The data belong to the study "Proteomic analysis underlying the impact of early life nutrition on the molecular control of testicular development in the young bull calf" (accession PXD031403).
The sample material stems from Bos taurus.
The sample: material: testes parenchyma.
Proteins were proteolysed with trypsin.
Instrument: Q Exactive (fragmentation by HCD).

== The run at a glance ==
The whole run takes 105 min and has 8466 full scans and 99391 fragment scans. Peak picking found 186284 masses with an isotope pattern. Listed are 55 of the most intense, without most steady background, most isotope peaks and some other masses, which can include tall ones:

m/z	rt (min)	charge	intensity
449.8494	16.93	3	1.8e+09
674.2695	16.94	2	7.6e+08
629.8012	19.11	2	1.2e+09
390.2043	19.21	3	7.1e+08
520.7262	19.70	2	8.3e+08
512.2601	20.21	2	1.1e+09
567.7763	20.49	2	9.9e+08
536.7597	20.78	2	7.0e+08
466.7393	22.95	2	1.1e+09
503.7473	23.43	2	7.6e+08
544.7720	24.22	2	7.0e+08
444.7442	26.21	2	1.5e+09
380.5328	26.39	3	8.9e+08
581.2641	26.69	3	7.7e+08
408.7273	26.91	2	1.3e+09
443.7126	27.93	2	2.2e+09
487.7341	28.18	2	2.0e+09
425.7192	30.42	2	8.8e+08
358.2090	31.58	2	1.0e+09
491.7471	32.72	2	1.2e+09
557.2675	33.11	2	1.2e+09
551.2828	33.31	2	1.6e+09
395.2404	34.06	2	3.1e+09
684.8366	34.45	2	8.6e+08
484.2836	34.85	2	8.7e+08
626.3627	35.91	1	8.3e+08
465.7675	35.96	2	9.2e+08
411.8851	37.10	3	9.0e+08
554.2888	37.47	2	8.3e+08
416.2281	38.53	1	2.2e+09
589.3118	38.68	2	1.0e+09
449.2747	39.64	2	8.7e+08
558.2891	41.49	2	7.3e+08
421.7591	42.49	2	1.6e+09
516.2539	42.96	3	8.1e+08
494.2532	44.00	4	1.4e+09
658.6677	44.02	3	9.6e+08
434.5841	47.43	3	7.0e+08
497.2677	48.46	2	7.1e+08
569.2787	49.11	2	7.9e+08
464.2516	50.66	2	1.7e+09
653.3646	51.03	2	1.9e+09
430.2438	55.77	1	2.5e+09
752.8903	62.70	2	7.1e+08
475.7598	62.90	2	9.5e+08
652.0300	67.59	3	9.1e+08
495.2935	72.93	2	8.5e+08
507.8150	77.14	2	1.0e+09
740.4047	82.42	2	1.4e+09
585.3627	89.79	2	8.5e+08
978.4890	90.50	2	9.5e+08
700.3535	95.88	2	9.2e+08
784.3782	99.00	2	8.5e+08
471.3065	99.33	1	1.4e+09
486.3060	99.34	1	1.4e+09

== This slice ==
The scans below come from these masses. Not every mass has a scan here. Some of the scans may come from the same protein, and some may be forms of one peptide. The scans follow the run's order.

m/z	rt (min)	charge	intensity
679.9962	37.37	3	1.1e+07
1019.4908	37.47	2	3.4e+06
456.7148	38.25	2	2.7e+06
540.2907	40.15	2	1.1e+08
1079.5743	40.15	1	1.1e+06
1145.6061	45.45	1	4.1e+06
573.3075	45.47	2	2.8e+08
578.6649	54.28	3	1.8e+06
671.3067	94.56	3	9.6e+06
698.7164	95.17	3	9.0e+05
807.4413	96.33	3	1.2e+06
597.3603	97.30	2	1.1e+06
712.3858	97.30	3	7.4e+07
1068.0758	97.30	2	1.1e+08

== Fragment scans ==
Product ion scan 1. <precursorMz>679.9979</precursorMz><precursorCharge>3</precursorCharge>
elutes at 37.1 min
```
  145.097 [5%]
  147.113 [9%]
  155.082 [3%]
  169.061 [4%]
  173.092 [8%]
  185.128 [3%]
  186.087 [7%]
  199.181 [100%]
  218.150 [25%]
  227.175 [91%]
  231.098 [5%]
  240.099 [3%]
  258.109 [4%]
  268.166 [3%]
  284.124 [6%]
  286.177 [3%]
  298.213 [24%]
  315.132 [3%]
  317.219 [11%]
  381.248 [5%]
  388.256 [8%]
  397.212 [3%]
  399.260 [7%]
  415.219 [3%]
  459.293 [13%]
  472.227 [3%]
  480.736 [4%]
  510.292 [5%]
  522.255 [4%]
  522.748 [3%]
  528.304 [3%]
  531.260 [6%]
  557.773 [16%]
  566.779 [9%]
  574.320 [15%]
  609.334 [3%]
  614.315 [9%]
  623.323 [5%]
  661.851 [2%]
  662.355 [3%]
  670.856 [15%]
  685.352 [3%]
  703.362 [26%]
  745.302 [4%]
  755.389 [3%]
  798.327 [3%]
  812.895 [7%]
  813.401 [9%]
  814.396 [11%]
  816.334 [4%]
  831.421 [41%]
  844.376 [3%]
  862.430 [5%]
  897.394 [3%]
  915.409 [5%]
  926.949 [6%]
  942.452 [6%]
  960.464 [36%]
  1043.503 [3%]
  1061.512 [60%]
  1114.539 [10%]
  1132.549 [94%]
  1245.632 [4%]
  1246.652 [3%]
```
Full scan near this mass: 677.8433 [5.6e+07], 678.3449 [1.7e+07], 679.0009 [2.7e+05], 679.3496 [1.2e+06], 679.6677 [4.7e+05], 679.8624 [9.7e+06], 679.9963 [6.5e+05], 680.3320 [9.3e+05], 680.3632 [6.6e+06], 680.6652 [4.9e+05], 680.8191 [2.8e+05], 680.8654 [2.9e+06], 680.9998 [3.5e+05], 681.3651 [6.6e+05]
Call: GQEVDYEGSRTQEEIVAK
Confidence: fairly confident, 90%
Explained peaks: 147.11 (y1+), 169.06 (b2-NH3+), 186.09 (b2+), 218.15 (y2+), 315.13 (b3+), 317.22 (y3+), 609.33 (y11++), 812.90 (y14++), 813.40 (y14++ M+1), 862.43 (y15++), 926.95 (y16++)
Looks chimeric with: LLATEQEDAAVAK/2 at m/z 679.86, with 227.18 (b2+), 298.21 (b3+), 388.26 (y4+), 399.26 (b4+), 459.29 (y5+), 528.30 (b5+), 574.32 (y6+), 703.36 (y7+), 831.42 (y8+), 960.46 (y9+), 1061.51 (y10+), 1132.55 (y11+), 1245.63 (y12+)

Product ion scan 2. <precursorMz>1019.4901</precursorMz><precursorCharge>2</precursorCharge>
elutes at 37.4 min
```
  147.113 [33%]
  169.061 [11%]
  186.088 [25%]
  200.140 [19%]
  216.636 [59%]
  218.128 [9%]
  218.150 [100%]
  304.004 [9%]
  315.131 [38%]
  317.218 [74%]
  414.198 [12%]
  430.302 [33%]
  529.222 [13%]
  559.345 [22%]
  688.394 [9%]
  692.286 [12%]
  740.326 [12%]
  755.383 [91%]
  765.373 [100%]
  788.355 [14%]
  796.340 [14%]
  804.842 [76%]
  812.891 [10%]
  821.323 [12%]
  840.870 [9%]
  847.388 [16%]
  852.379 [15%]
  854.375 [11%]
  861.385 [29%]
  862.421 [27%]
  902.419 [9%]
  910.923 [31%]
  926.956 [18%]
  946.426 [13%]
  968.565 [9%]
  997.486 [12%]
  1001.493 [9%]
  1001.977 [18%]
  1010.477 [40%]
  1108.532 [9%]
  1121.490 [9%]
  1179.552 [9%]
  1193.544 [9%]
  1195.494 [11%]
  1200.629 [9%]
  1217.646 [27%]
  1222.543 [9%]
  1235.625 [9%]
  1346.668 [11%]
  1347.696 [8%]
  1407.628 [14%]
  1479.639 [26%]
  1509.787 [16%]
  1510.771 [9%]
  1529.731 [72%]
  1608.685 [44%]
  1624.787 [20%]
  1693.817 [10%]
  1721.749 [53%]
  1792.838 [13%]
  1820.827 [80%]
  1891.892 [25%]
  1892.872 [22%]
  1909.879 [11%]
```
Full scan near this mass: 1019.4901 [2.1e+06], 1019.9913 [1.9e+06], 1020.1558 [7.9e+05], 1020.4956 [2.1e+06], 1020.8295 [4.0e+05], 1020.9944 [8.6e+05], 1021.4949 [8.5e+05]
Same neutral mass as scan 1, at another charge and at about the same time. Recurring here: that scan's b2+, b3+, y1+, y2+, y3+, y14++, y15++ and y16++.
Call: GQEVDYEGSRTQEEIVAK
Confidence: confident, 99%
Explained peaks: 147.11 (y1+), 169.06 (b2-NH3+), 186.09 (b2+), 200.14 (y2-H2O+), 218.15 (y2+), 315.13 (b3+), 317.22 (y3+), 414.20 (b4+), 430.30 (y4+), 529.22 (b5+), 559.35 (y5+), 688.39 (y6+), 692.29 (b6+), 740.33 (b13++), 755.38 (y13++), 796.34 (b14-NH3++), 804.84 (b14++), 812.89 (y14++), 821.32 (b7+), 852.38 (b15-H2O++), 861.39 (b15++), 862.42 (y15++), 902.42 (b16-NH3++), 910.92 (b16++), 926.96 (y16++), 946.43 (b17++), 1010.48 (prec-H2O++), 1121.49 (b10+), 1200.63 (y11-NH3+), 1217.65 (y11+), 1222.54 (b11+), 1346.67 (y12+), 1479.64 (b13+), 1608.69 (b14+), 1624.79 (y14+), 1721.75 (b15+), 1792.84 (a16+), 1820.83 (b16+), 1891.89 (b17+)

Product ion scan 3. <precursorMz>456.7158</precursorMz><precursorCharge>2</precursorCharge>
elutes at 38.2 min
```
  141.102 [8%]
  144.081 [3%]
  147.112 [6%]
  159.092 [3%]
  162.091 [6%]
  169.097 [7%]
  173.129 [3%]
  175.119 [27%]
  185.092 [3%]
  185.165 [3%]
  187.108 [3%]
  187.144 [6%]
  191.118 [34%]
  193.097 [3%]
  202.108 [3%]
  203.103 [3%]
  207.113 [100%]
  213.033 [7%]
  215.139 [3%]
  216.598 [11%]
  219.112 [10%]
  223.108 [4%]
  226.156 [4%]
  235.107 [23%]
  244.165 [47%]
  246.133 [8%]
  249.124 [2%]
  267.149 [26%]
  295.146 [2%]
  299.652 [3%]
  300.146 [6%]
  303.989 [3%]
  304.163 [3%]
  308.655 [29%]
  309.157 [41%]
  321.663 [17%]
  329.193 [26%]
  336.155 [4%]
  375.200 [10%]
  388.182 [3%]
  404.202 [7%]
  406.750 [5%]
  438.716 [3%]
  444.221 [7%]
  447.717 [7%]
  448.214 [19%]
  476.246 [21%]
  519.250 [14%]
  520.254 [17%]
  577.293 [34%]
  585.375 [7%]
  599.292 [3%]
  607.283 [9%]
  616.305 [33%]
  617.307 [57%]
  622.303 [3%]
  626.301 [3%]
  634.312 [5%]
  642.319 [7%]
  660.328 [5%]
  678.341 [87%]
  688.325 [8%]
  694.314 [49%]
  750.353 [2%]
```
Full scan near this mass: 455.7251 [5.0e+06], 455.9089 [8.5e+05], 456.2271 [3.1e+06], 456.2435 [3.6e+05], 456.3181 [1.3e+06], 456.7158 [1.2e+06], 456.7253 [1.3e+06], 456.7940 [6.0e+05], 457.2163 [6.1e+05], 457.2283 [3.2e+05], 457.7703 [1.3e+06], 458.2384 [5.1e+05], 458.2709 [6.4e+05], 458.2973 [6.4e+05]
Call: AFSYN[+0.9840]GPR
Confidence: confident, 99%
Explained peaks: 175.12 (y1+), 191.12 (a2+), 219.11 (b2+), 329.19 (y3+), 444.22 (y4+), 607.28 (y5+), 694.31 (y6+)

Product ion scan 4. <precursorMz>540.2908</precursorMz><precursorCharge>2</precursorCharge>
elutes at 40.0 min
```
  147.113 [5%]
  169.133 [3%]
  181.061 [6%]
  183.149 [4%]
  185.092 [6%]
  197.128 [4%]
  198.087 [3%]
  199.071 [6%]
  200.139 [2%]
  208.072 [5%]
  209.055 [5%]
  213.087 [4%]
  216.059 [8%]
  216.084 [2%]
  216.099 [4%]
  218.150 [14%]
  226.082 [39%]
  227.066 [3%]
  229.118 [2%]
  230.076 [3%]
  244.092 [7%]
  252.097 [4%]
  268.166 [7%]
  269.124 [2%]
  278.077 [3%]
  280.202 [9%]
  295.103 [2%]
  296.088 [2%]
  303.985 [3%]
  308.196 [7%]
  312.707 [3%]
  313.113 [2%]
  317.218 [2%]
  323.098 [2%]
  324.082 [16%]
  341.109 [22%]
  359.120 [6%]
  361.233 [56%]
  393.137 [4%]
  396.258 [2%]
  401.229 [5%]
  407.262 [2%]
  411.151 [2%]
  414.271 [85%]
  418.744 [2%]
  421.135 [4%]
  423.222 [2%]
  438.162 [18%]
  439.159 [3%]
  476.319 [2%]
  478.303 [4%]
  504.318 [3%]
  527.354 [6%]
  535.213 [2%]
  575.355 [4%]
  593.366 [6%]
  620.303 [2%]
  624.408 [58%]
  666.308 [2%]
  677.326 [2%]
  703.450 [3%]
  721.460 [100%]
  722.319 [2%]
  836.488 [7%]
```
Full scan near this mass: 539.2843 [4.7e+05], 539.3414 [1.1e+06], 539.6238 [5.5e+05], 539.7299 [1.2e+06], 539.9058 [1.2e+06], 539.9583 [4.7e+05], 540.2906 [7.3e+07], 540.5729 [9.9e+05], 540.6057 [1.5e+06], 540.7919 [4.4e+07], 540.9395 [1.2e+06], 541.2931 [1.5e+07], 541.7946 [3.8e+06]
Call: ENDPPIPVAK
Confidence: confident, 99%
Explained peaks: 147.11 (y1+), 169.13 (int. PV-CO), 185.09 (int. DP-CO), 197.13 (int. PV), 200.14 (y2-H2O+), 213.09 (int. DP), 216.10 (a2+), 218.15 (y2+), 226.08 (b2-H2O+), 227.07 (b2-NH3+), 230.08 (int. ND), 244.09 (b2+), 268.17 (int. PVA), 308.20 (int. PPI), 312.71 (y6++), 317.22 (y3+), 341.11 (b3-H2O+), 359.12 (b3+), 361.23 (y7++), 396.26 (y4-H2O+), 407.26 (int. PIPV), 414.27 (y4+), 418.74 (y8++), 423.22 (int. DPPI), 438.16 (b4-H2O+), 478.30 (int. PIPVA), 504.32 (int. PPIPV), 527.35 (y5+), 535.21 (b5-H2O+), 575.36 (int. PPIPVA), 624.41 (y6+), 666.31 (b6+), 721.46 (y7+), 836.49 (y8+)

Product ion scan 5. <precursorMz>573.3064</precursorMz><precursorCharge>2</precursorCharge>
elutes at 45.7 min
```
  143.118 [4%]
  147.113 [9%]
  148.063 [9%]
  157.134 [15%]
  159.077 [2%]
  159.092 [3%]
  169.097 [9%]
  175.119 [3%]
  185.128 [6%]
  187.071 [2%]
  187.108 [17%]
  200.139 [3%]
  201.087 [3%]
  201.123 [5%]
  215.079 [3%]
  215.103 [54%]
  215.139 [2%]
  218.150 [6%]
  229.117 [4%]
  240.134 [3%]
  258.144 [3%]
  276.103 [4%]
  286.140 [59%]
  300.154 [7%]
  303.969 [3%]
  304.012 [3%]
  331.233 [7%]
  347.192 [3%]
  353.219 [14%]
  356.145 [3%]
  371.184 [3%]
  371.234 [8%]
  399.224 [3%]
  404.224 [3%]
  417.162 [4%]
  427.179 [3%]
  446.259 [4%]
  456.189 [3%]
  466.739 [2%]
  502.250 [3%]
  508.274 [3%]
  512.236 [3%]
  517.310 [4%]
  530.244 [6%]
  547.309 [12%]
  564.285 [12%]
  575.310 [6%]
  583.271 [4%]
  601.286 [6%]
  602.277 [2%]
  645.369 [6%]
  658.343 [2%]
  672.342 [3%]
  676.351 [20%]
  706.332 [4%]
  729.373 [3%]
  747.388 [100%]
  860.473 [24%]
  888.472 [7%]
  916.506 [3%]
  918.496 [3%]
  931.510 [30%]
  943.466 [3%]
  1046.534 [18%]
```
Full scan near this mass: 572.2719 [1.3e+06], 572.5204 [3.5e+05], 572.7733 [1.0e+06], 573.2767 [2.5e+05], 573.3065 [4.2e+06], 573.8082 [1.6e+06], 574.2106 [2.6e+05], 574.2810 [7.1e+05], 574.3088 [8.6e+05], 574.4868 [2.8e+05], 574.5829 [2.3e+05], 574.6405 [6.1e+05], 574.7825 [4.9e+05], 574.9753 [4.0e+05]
Call: VDAIAETDLAK
Confidence: confident, 99%
Explained peaks: 147.11 (y1+), 157.13 (int. AI-CO), 159.08 (int. DA-CO), 185.13 (int. AI), 187.07 (int. DA), 187.11 (a2+), 200.14 (y2-H2O+), 201.09 (int. AE), 201.12 (y2-NH3+), 215.10 (b2+), 218.15 (y2+), 229.12 (int. DL), 258.14 (a3+), 286.14 (b3+), 300.15 (int. DAI), 331.23 (y3+), 399.22 (b4+), 417.16 (int. AETD), 446.26 (y4+), 547.31 (y5+), 658.34 (y6-H2O+), 676.35 (y6+), 729.37 (y7-H2O+), 747.39 (y7+), 860.47 (y8+), 931.51 (y9+), 1046.53 (y10+)

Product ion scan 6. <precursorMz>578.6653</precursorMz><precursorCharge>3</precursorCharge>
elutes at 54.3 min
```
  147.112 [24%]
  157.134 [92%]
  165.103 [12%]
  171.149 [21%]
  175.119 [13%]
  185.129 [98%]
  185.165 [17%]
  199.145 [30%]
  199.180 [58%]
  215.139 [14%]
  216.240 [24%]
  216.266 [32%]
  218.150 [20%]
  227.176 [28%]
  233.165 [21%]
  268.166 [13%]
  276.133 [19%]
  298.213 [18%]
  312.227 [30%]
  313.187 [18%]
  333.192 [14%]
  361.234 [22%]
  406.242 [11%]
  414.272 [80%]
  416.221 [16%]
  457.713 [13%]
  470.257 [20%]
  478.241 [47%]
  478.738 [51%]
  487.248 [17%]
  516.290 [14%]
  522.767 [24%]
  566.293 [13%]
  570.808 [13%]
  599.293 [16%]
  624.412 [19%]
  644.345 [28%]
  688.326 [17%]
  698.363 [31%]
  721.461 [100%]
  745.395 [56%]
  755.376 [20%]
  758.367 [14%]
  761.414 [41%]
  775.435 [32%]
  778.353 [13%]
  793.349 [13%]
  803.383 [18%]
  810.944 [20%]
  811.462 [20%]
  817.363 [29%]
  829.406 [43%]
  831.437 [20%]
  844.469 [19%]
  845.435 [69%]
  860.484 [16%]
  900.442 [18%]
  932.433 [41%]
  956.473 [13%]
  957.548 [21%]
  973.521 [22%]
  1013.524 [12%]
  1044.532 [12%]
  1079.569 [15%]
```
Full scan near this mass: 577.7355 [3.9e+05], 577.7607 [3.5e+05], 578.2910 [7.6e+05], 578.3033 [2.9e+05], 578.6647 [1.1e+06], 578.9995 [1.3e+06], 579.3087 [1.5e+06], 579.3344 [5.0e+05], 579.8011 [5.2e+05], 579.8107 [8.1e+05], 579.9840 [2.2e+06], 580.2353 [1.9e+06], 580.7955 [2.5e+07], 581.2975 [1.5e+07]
Against scan 4, the neutral mass is about 654.41 Da heavier. The peaks in common include scan 4's y1+, y2+, y4+, y6+, y7+ and y7++. Moved by the same mass: scan 4's b3+ to 1013.52 (b9+ here).
Call: IAATLK[+57.0215]ENDPPIPVAK
Confidence: tentative, 60%
Not ruled out: none of these [tentative, 40%]
Explained peaks: 147.11 (y1+), 157.13 (a2+), 185.13 (b2+), 218.15 (y2+), 268.17 (int. PVA), 361.23 (y7++), 414.27 (y4+), 624.41 (y6+), 721.46 (y7+), 775.44 (y14++), 810.94 (y15++), 1013.52 (b9+), 1079.57 (y10+)

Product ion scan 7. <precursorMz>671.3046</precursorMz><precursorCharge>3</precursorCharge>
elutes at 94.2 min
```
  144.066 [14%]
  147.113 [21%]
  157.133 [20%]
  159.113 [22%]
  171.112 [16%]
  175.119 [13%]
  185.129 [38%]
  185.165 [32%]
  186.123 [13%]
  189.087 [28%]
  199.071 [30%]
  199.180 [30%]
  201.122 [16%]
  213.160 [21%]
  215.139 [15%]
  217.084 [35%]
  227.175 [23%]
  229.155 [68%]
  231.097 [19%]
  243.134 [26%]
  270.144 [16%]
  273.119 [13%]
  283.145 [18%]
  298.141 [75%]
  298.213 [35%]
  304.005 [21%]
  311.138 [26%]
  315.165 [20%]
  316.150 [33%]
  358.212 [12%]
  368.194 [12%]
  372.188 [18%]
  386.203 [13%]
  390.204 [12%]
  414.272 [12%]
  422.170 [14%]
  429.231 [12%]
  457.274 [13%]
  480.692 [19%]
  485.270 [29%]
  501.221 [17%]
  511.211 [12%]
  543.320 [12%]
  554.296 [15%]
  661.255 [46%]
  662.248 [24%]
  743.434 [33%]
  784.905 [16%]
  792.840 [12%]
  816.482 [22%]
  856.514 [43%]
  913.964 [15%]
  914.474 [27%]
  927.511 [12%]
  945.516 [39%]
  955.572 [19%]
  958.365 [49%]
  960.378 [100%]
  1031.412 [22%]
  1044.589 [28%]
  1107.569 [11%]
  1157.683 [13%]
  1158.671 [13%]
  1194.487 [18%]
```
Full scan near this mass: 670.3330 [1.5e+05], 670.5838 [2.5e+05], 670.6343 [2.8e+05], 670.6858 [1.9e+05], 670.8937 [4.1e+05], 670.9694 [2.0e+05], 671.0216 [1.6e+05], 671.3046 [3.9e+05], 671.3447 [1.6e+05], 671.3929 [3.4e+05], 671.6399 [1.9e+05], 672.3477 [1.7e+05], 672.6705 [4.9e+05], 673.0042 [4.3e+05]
Call: DTVLLEFYAP[+15.9949]WC[+57.0215]GHC[+57.0215]K
Confidence: tentative, 55%
Not ruled out: DTVLLEFYAPW[+15.9949]C[+57.0215]GHC[+57.0215]K [doubtful, 20%]; none of these [doubtful, 25%]
The site of the modification is ambiguous.
Explained peaks (first sequence): 147.11 (y1+), 189.09 (a2+), 199.07 (b2-H2O+), 217.08 (b2+), 298.14 (b3-H2O+), 316.15 (b3+), 372.19 (int. LEF-H2O), 390.20 (int. LEF), 429.23 (b4+), 480.69 (y7++), 501.22 (y4+), 661.26 (y5+), 960.38 (y7+), 1031.41 (y8+), 1194.49 (y9+)

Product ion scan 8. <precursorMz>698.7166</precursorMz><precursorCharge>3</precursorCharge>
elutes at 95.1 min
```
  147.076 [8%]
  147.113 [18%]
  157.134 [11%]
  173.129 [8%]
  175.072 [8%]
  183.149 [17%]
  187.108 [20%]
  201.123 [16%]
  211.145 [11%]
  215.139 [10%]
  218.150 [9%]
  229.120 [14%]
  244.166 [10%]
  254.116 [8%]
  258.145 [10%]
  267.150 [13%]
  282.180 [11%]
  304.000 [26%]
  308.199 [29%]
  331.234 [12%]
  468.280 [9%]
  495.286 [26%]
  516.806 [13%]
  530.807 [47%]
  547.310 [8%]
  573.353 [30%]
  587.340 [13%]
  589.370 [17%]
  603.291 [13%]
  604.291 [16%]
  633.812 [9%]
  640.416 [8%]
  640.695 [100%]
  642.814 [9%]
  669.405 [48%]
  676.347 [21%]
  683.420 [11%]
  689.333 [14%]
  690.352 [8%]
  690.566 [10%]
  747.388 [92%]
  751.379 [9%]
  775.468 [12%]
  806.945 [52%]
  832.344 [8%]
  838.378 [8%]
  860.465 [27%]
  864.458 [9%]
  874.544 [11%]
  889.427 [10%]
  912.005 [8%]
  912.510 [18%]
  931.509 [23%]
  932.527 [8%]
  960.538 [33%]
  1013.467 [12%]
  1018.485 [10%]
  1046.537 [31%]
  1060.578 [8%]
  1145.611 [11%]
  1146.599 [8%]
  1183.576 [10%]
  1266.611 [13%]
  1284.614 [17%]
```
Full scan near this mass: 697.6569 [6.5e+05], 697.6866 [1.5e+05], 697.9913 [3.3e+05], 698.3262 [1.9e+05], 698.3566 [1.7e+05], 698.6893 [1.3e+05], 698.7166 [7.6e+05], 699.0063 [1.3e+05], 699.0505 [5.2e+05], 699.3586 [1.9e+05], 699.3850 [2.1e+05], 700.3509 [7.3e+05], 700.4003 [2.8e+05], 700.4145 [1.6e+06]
Compared with scan 5, the neutral mass is about 948.53 Da heavier. The peaks in common include that scan's y2+, y3+, y5+, y6+, y7+, y8+, y9+ and y10+.
Call: SSPPIPLAK[+58.0055]VDAIAETDLAK
Confidence: leaning, 70%
Not ruled out: none of these [doubtful, 30%]
Explained peaks: 147.08 (a2+), 147.11 (y1+), 175.07 (b2+), 201.12 (y2-NH3+), 218.15 (y2+), 254.12 (b3-H2O+), 282.18 (int. PLA), 308.20 (int. PPI), 331.23 (y3+), 468.28 (int. PLAK[+58.0055]), 547.31 (y5+), 589.37 (int. PPIPLA), 640.70 (y18+++), 676.35 (y6+), 747.39 (y7+), 806.95 (y15++), 860.47 (y8+), 912.01 (y17++), 931.51 (y9+), 960.54 (y18++), 1046.54 (y10+), 1145.61 (y11+), 1146.60 (b11-NH3+)

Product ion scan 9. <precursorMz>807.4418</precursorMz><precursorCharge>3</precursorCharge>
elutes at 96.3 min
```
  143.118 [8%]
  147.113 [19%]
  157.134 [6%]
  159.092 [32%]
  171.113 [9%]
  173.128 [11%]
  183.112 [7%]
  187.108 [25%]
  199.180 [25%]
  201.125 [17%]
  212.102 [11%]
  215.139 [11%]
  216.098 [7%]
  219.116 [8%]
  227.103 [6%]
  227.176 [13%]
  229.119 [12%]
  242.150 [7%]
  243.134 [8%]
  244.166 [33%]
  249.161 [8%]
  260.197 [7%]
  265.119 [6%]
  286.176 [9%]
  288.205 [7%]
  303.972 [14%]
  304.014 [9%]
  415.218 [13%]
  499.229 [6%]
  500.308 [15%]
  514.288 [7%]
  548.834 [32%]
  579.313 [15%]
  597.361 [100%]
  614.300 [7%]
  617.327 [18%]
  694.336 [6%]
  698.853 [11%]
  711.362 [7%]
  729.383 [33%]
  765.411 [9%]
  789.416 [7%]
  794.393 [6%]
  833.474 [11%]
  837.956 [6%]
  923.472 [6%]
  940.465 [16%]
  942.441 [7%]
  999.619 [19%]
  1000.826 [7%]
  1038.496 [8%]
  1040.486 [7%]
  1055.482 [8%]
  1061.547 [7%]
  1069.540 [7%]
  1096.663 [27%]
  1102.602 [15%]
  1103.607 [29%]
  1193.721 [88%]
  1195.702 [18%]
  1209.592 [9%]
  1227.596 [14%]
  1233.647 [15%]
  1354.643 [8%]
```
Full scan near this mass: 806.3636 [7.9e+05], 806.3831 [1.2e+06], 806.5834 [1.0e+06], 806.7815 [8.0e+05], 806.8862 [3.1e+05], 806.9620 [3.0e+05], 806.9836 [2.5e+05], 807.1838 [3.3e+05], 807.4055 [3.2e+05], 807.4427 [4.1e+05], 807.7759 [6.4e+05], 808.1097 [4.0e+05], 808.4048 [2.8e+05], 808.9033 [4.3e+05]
Call: VK[+58.0055]EVSQPNWTPPPEVTLVLTK
Confidence: tentative, 40%
Not ruled out: none of these [tentative, 60%]
Explained peaks: 147.11 (y1+), 159.09 (immonium W), 173.13 (int. VT-CO), 183.11 (int. VT-H2O), 187.11 (int. VS), 201.13 (int. VT), 212.10 (int. PN), 215.14 (int. TL), 216.10 (int. SQ), 227.10 (int. PE), 229.12 (int. EV), 286.18 (b2+), 415.22 (b3+), 499.23 (int. PNWT), 500.31 (y9++), 514.29 (b4+), 548.83 (y10++), 597.36 (y11++), 614.30 (b10++), 711.36 (b12++), 729.38 (b6+), 837.96 (y15-NH3++), 940.47 (b8+), 999.62 (y9+), 1096.66 (y10+), 1193.72 (y11+), 1209.59 (b10-H2O+), 1227.60 (b10+)

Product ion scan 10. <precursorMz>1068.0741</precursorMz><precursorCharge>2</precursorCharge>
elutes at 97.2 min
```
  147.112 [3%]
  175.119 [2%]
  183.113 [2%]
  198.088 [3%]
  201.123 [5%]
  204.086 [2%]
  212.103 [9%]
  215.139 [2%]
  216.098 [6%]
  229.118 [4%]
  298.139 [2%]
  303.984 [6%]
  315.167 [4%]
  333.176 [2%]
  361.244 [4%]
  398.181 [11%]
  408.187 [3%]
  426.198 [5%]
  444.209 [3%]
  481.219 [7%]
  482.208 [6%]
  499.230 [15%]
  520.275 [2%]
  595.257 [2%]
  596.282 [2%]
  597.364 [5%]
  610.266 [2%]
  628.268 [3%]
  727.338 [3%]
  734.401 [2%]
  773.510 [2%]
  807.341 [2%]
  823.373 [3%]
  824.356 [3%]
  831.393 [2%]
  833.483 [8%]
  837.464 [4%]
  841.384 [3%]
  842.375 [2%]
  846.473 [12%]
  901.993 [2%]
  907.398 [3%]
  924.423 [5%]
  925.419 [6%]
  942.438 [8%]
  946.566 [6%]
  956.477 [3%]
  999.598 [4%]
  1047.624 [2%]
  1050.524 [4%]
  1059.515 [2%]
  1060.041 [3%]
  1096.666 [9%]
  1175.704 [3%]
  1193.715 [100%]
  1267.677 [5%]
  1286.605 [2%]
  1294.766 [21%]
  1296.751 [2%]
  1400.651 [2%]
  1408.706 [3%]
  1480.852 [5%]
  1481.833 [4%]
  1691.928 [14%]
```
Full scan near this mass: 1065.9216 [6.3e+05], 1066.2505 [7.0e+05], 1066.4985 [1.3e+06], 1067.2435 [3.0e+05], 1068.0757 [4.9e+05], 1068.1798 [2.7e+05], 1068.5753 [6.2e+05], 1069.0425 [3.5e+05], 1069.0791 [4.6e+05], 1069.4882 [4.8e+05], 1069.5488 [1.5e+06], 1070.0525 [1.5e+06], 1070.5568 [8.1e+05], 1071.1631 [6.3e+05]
Call: EVSQPNWTPPPEVTLVLTK
Confidence: confident, 99%
Explained peaks: 147.11 (y1+), 198.09 (int. SQ-H2O), 201.12 (a2+), 212.10 (int. PN), 215.14 (int. TL), 216.10 (int. SQ), 229.12 (b2+), 298.14 (b3-H2O+), 315.17 (int. VSQ), 361.24 (y3+), 398.18 (int. PNW), 426.20 (b4-H2O+), 444.21 (b4+), 499.23 (int. PNWT), 520.28 (int. PPPEV), 596.28 (int. PNWTP), 597.36 (y11++), 773.51 (y7+), 823.37 (b7-H2O+), 824.36 (b7-NH3+), 837.46 (y15-H2O++), 841.38 (b7+), 846.47 (y15++), 901.99 (y16-NH3++), 924.42 (b8-H2O+), 925.42 (b8-NH3+), 942.44 (b8+), 999.60 (y9+), 1096.67 (y10+), 1175.70 (y11-H2O+), 1193.72 (y11+), 1294.77 (y12+), 1480.85 (y13+), 1691.93 (y15+)

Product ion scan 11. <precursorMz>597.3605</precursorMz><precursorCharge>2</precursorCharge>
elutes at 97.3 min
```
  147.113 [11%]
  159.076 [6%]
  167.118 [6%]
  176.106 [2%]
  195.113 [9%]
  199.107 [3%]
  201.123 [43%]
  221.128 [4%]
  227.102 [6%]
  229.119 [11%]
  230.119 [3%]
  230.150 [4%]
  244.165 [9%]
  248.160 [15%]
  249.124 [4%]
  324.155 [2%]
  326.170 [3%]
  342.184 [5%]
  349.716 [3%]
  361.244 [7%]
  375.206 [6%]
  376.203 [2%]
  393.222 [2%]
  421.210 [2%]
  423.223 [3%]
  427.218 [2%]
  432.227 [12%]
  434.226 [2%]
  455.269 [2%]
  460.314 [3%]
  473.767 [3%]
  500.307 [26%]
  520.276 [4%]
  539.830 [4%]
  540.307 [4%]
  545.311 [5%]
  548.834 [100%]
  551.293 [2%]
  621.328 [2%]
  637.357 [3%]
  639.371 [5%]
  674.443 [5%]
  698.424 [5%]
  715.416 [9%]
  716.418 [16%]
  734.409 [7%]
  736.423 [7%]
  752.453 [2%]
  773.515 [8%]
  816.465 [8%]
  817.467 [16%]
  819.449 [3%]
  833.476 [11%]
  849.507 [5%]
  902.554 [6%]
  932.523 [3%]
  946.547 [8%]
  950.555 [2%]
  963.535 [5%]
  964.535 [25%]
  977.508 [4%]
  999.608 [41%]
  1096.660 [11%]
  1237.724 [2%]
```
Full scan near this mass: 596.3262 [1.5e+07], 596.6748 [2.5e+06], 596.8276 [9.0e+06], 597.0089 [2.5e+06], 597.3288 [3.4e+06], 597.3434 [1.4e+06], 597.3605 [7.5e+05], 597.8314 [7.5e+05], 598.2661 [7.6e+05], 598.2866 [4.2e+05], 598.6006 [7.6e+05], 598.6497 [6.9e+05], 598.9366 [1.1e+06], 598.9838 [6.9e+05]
Relative to scan 10, this peptide measures about 941.43 Da lighter. The two peak together, so the shorter may have broken off the longer in the ion source. Shared peaks include that scan's y1+, y3+, y7+, y9+ and y10+.
Call: PPPEVTLVLTK
Confidence: confident, 99%
Explained peaks: 147.11 (y1+), 167.12 (a2+), 195.11 (b2+), 199.11 (int. PE-CO), 201.12 (int. VT), 227.10 (int. PE), 229.12 (int. EV), 230.15 (y2-H2O+), 248.16 (y2+), 324.16 (int. PPE), 326.17 (int. PEV), 361.24 (y3+), 421.21 (b4+), 423.22 (int. PPEV), 427.22 (int. PEVT), 460.31 (y4+), 500.31 (y9++), 520.28 (b5+), 539.83 (y10-H2O++), 548.83 (y10++), 621.33 (b6+), 637.36 (int. PPEVTL), 639.37 (int. PEVTLV), 674.44 (y6+), 734.41 (b7+), 773.52 (y7+), 833.48 (b8+), 902.55 (y8+), 999.61 (y9+), 1096.66 (y10+)

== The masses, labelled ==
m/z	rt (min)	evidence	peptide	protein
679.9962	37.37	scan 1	GQEVDYEGSRTQEEIVAK	PDIA4
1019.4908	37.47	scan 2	GQEVDYEGSRTQEEIVAK	PDIA4
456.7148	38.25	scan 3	AFSYN[+0.9840]GPR	PDIA4
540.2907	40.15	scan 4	ENDPPIPVAK	PDIA4
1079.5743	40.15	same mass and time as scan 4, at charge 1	ENDPPIPVAK	PDIA4
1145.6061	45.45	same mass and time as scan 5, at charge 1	VDAIAETDLAK	PDIA4
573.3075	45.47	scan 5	VDAIAETDLAK	PDIA4
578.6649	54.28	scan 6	IAATLK[+57.0215]ENDPPIPVAK (uncertain)	PDIA4, if the peptide is right
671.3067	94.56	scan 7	DTVLLEFYAP[+15.9949]WC[+57.0215]GHC[+57.0215]K (uncertain)	PDIA4, if the peptide is right
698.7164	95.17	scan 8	SSPPIPLAK[+58.0055]VDAIAETDLAK (uncertain)	PDIA4, if the peptide is right
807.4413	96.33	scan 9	VK[+58.0055]EVSQPNWTPPPEVTLVLTK (only a guess)	PDIA4, if the peptide is right
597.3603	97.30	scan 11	PPPEVTLVLTK	PDIA4
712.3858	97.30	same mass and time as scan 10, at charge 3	EVSQPNWTPPPEVTLVLTK	PDIA4
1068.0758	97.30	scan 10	EVSQPNWTPPPEVTLVLTK	PDIA4

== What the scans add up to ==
- Scans 1, 2, 3, 4, 5, 10 and 11: 6 peptides of Protein disulfide-isomerase A4 (PDIA4, Q29RV1). These scans cover residues 109-118, 145-162, 165-183, 234-244 and 262-269 of its 643 residues. Scans 6, 7, 8 and 9 may belong here too.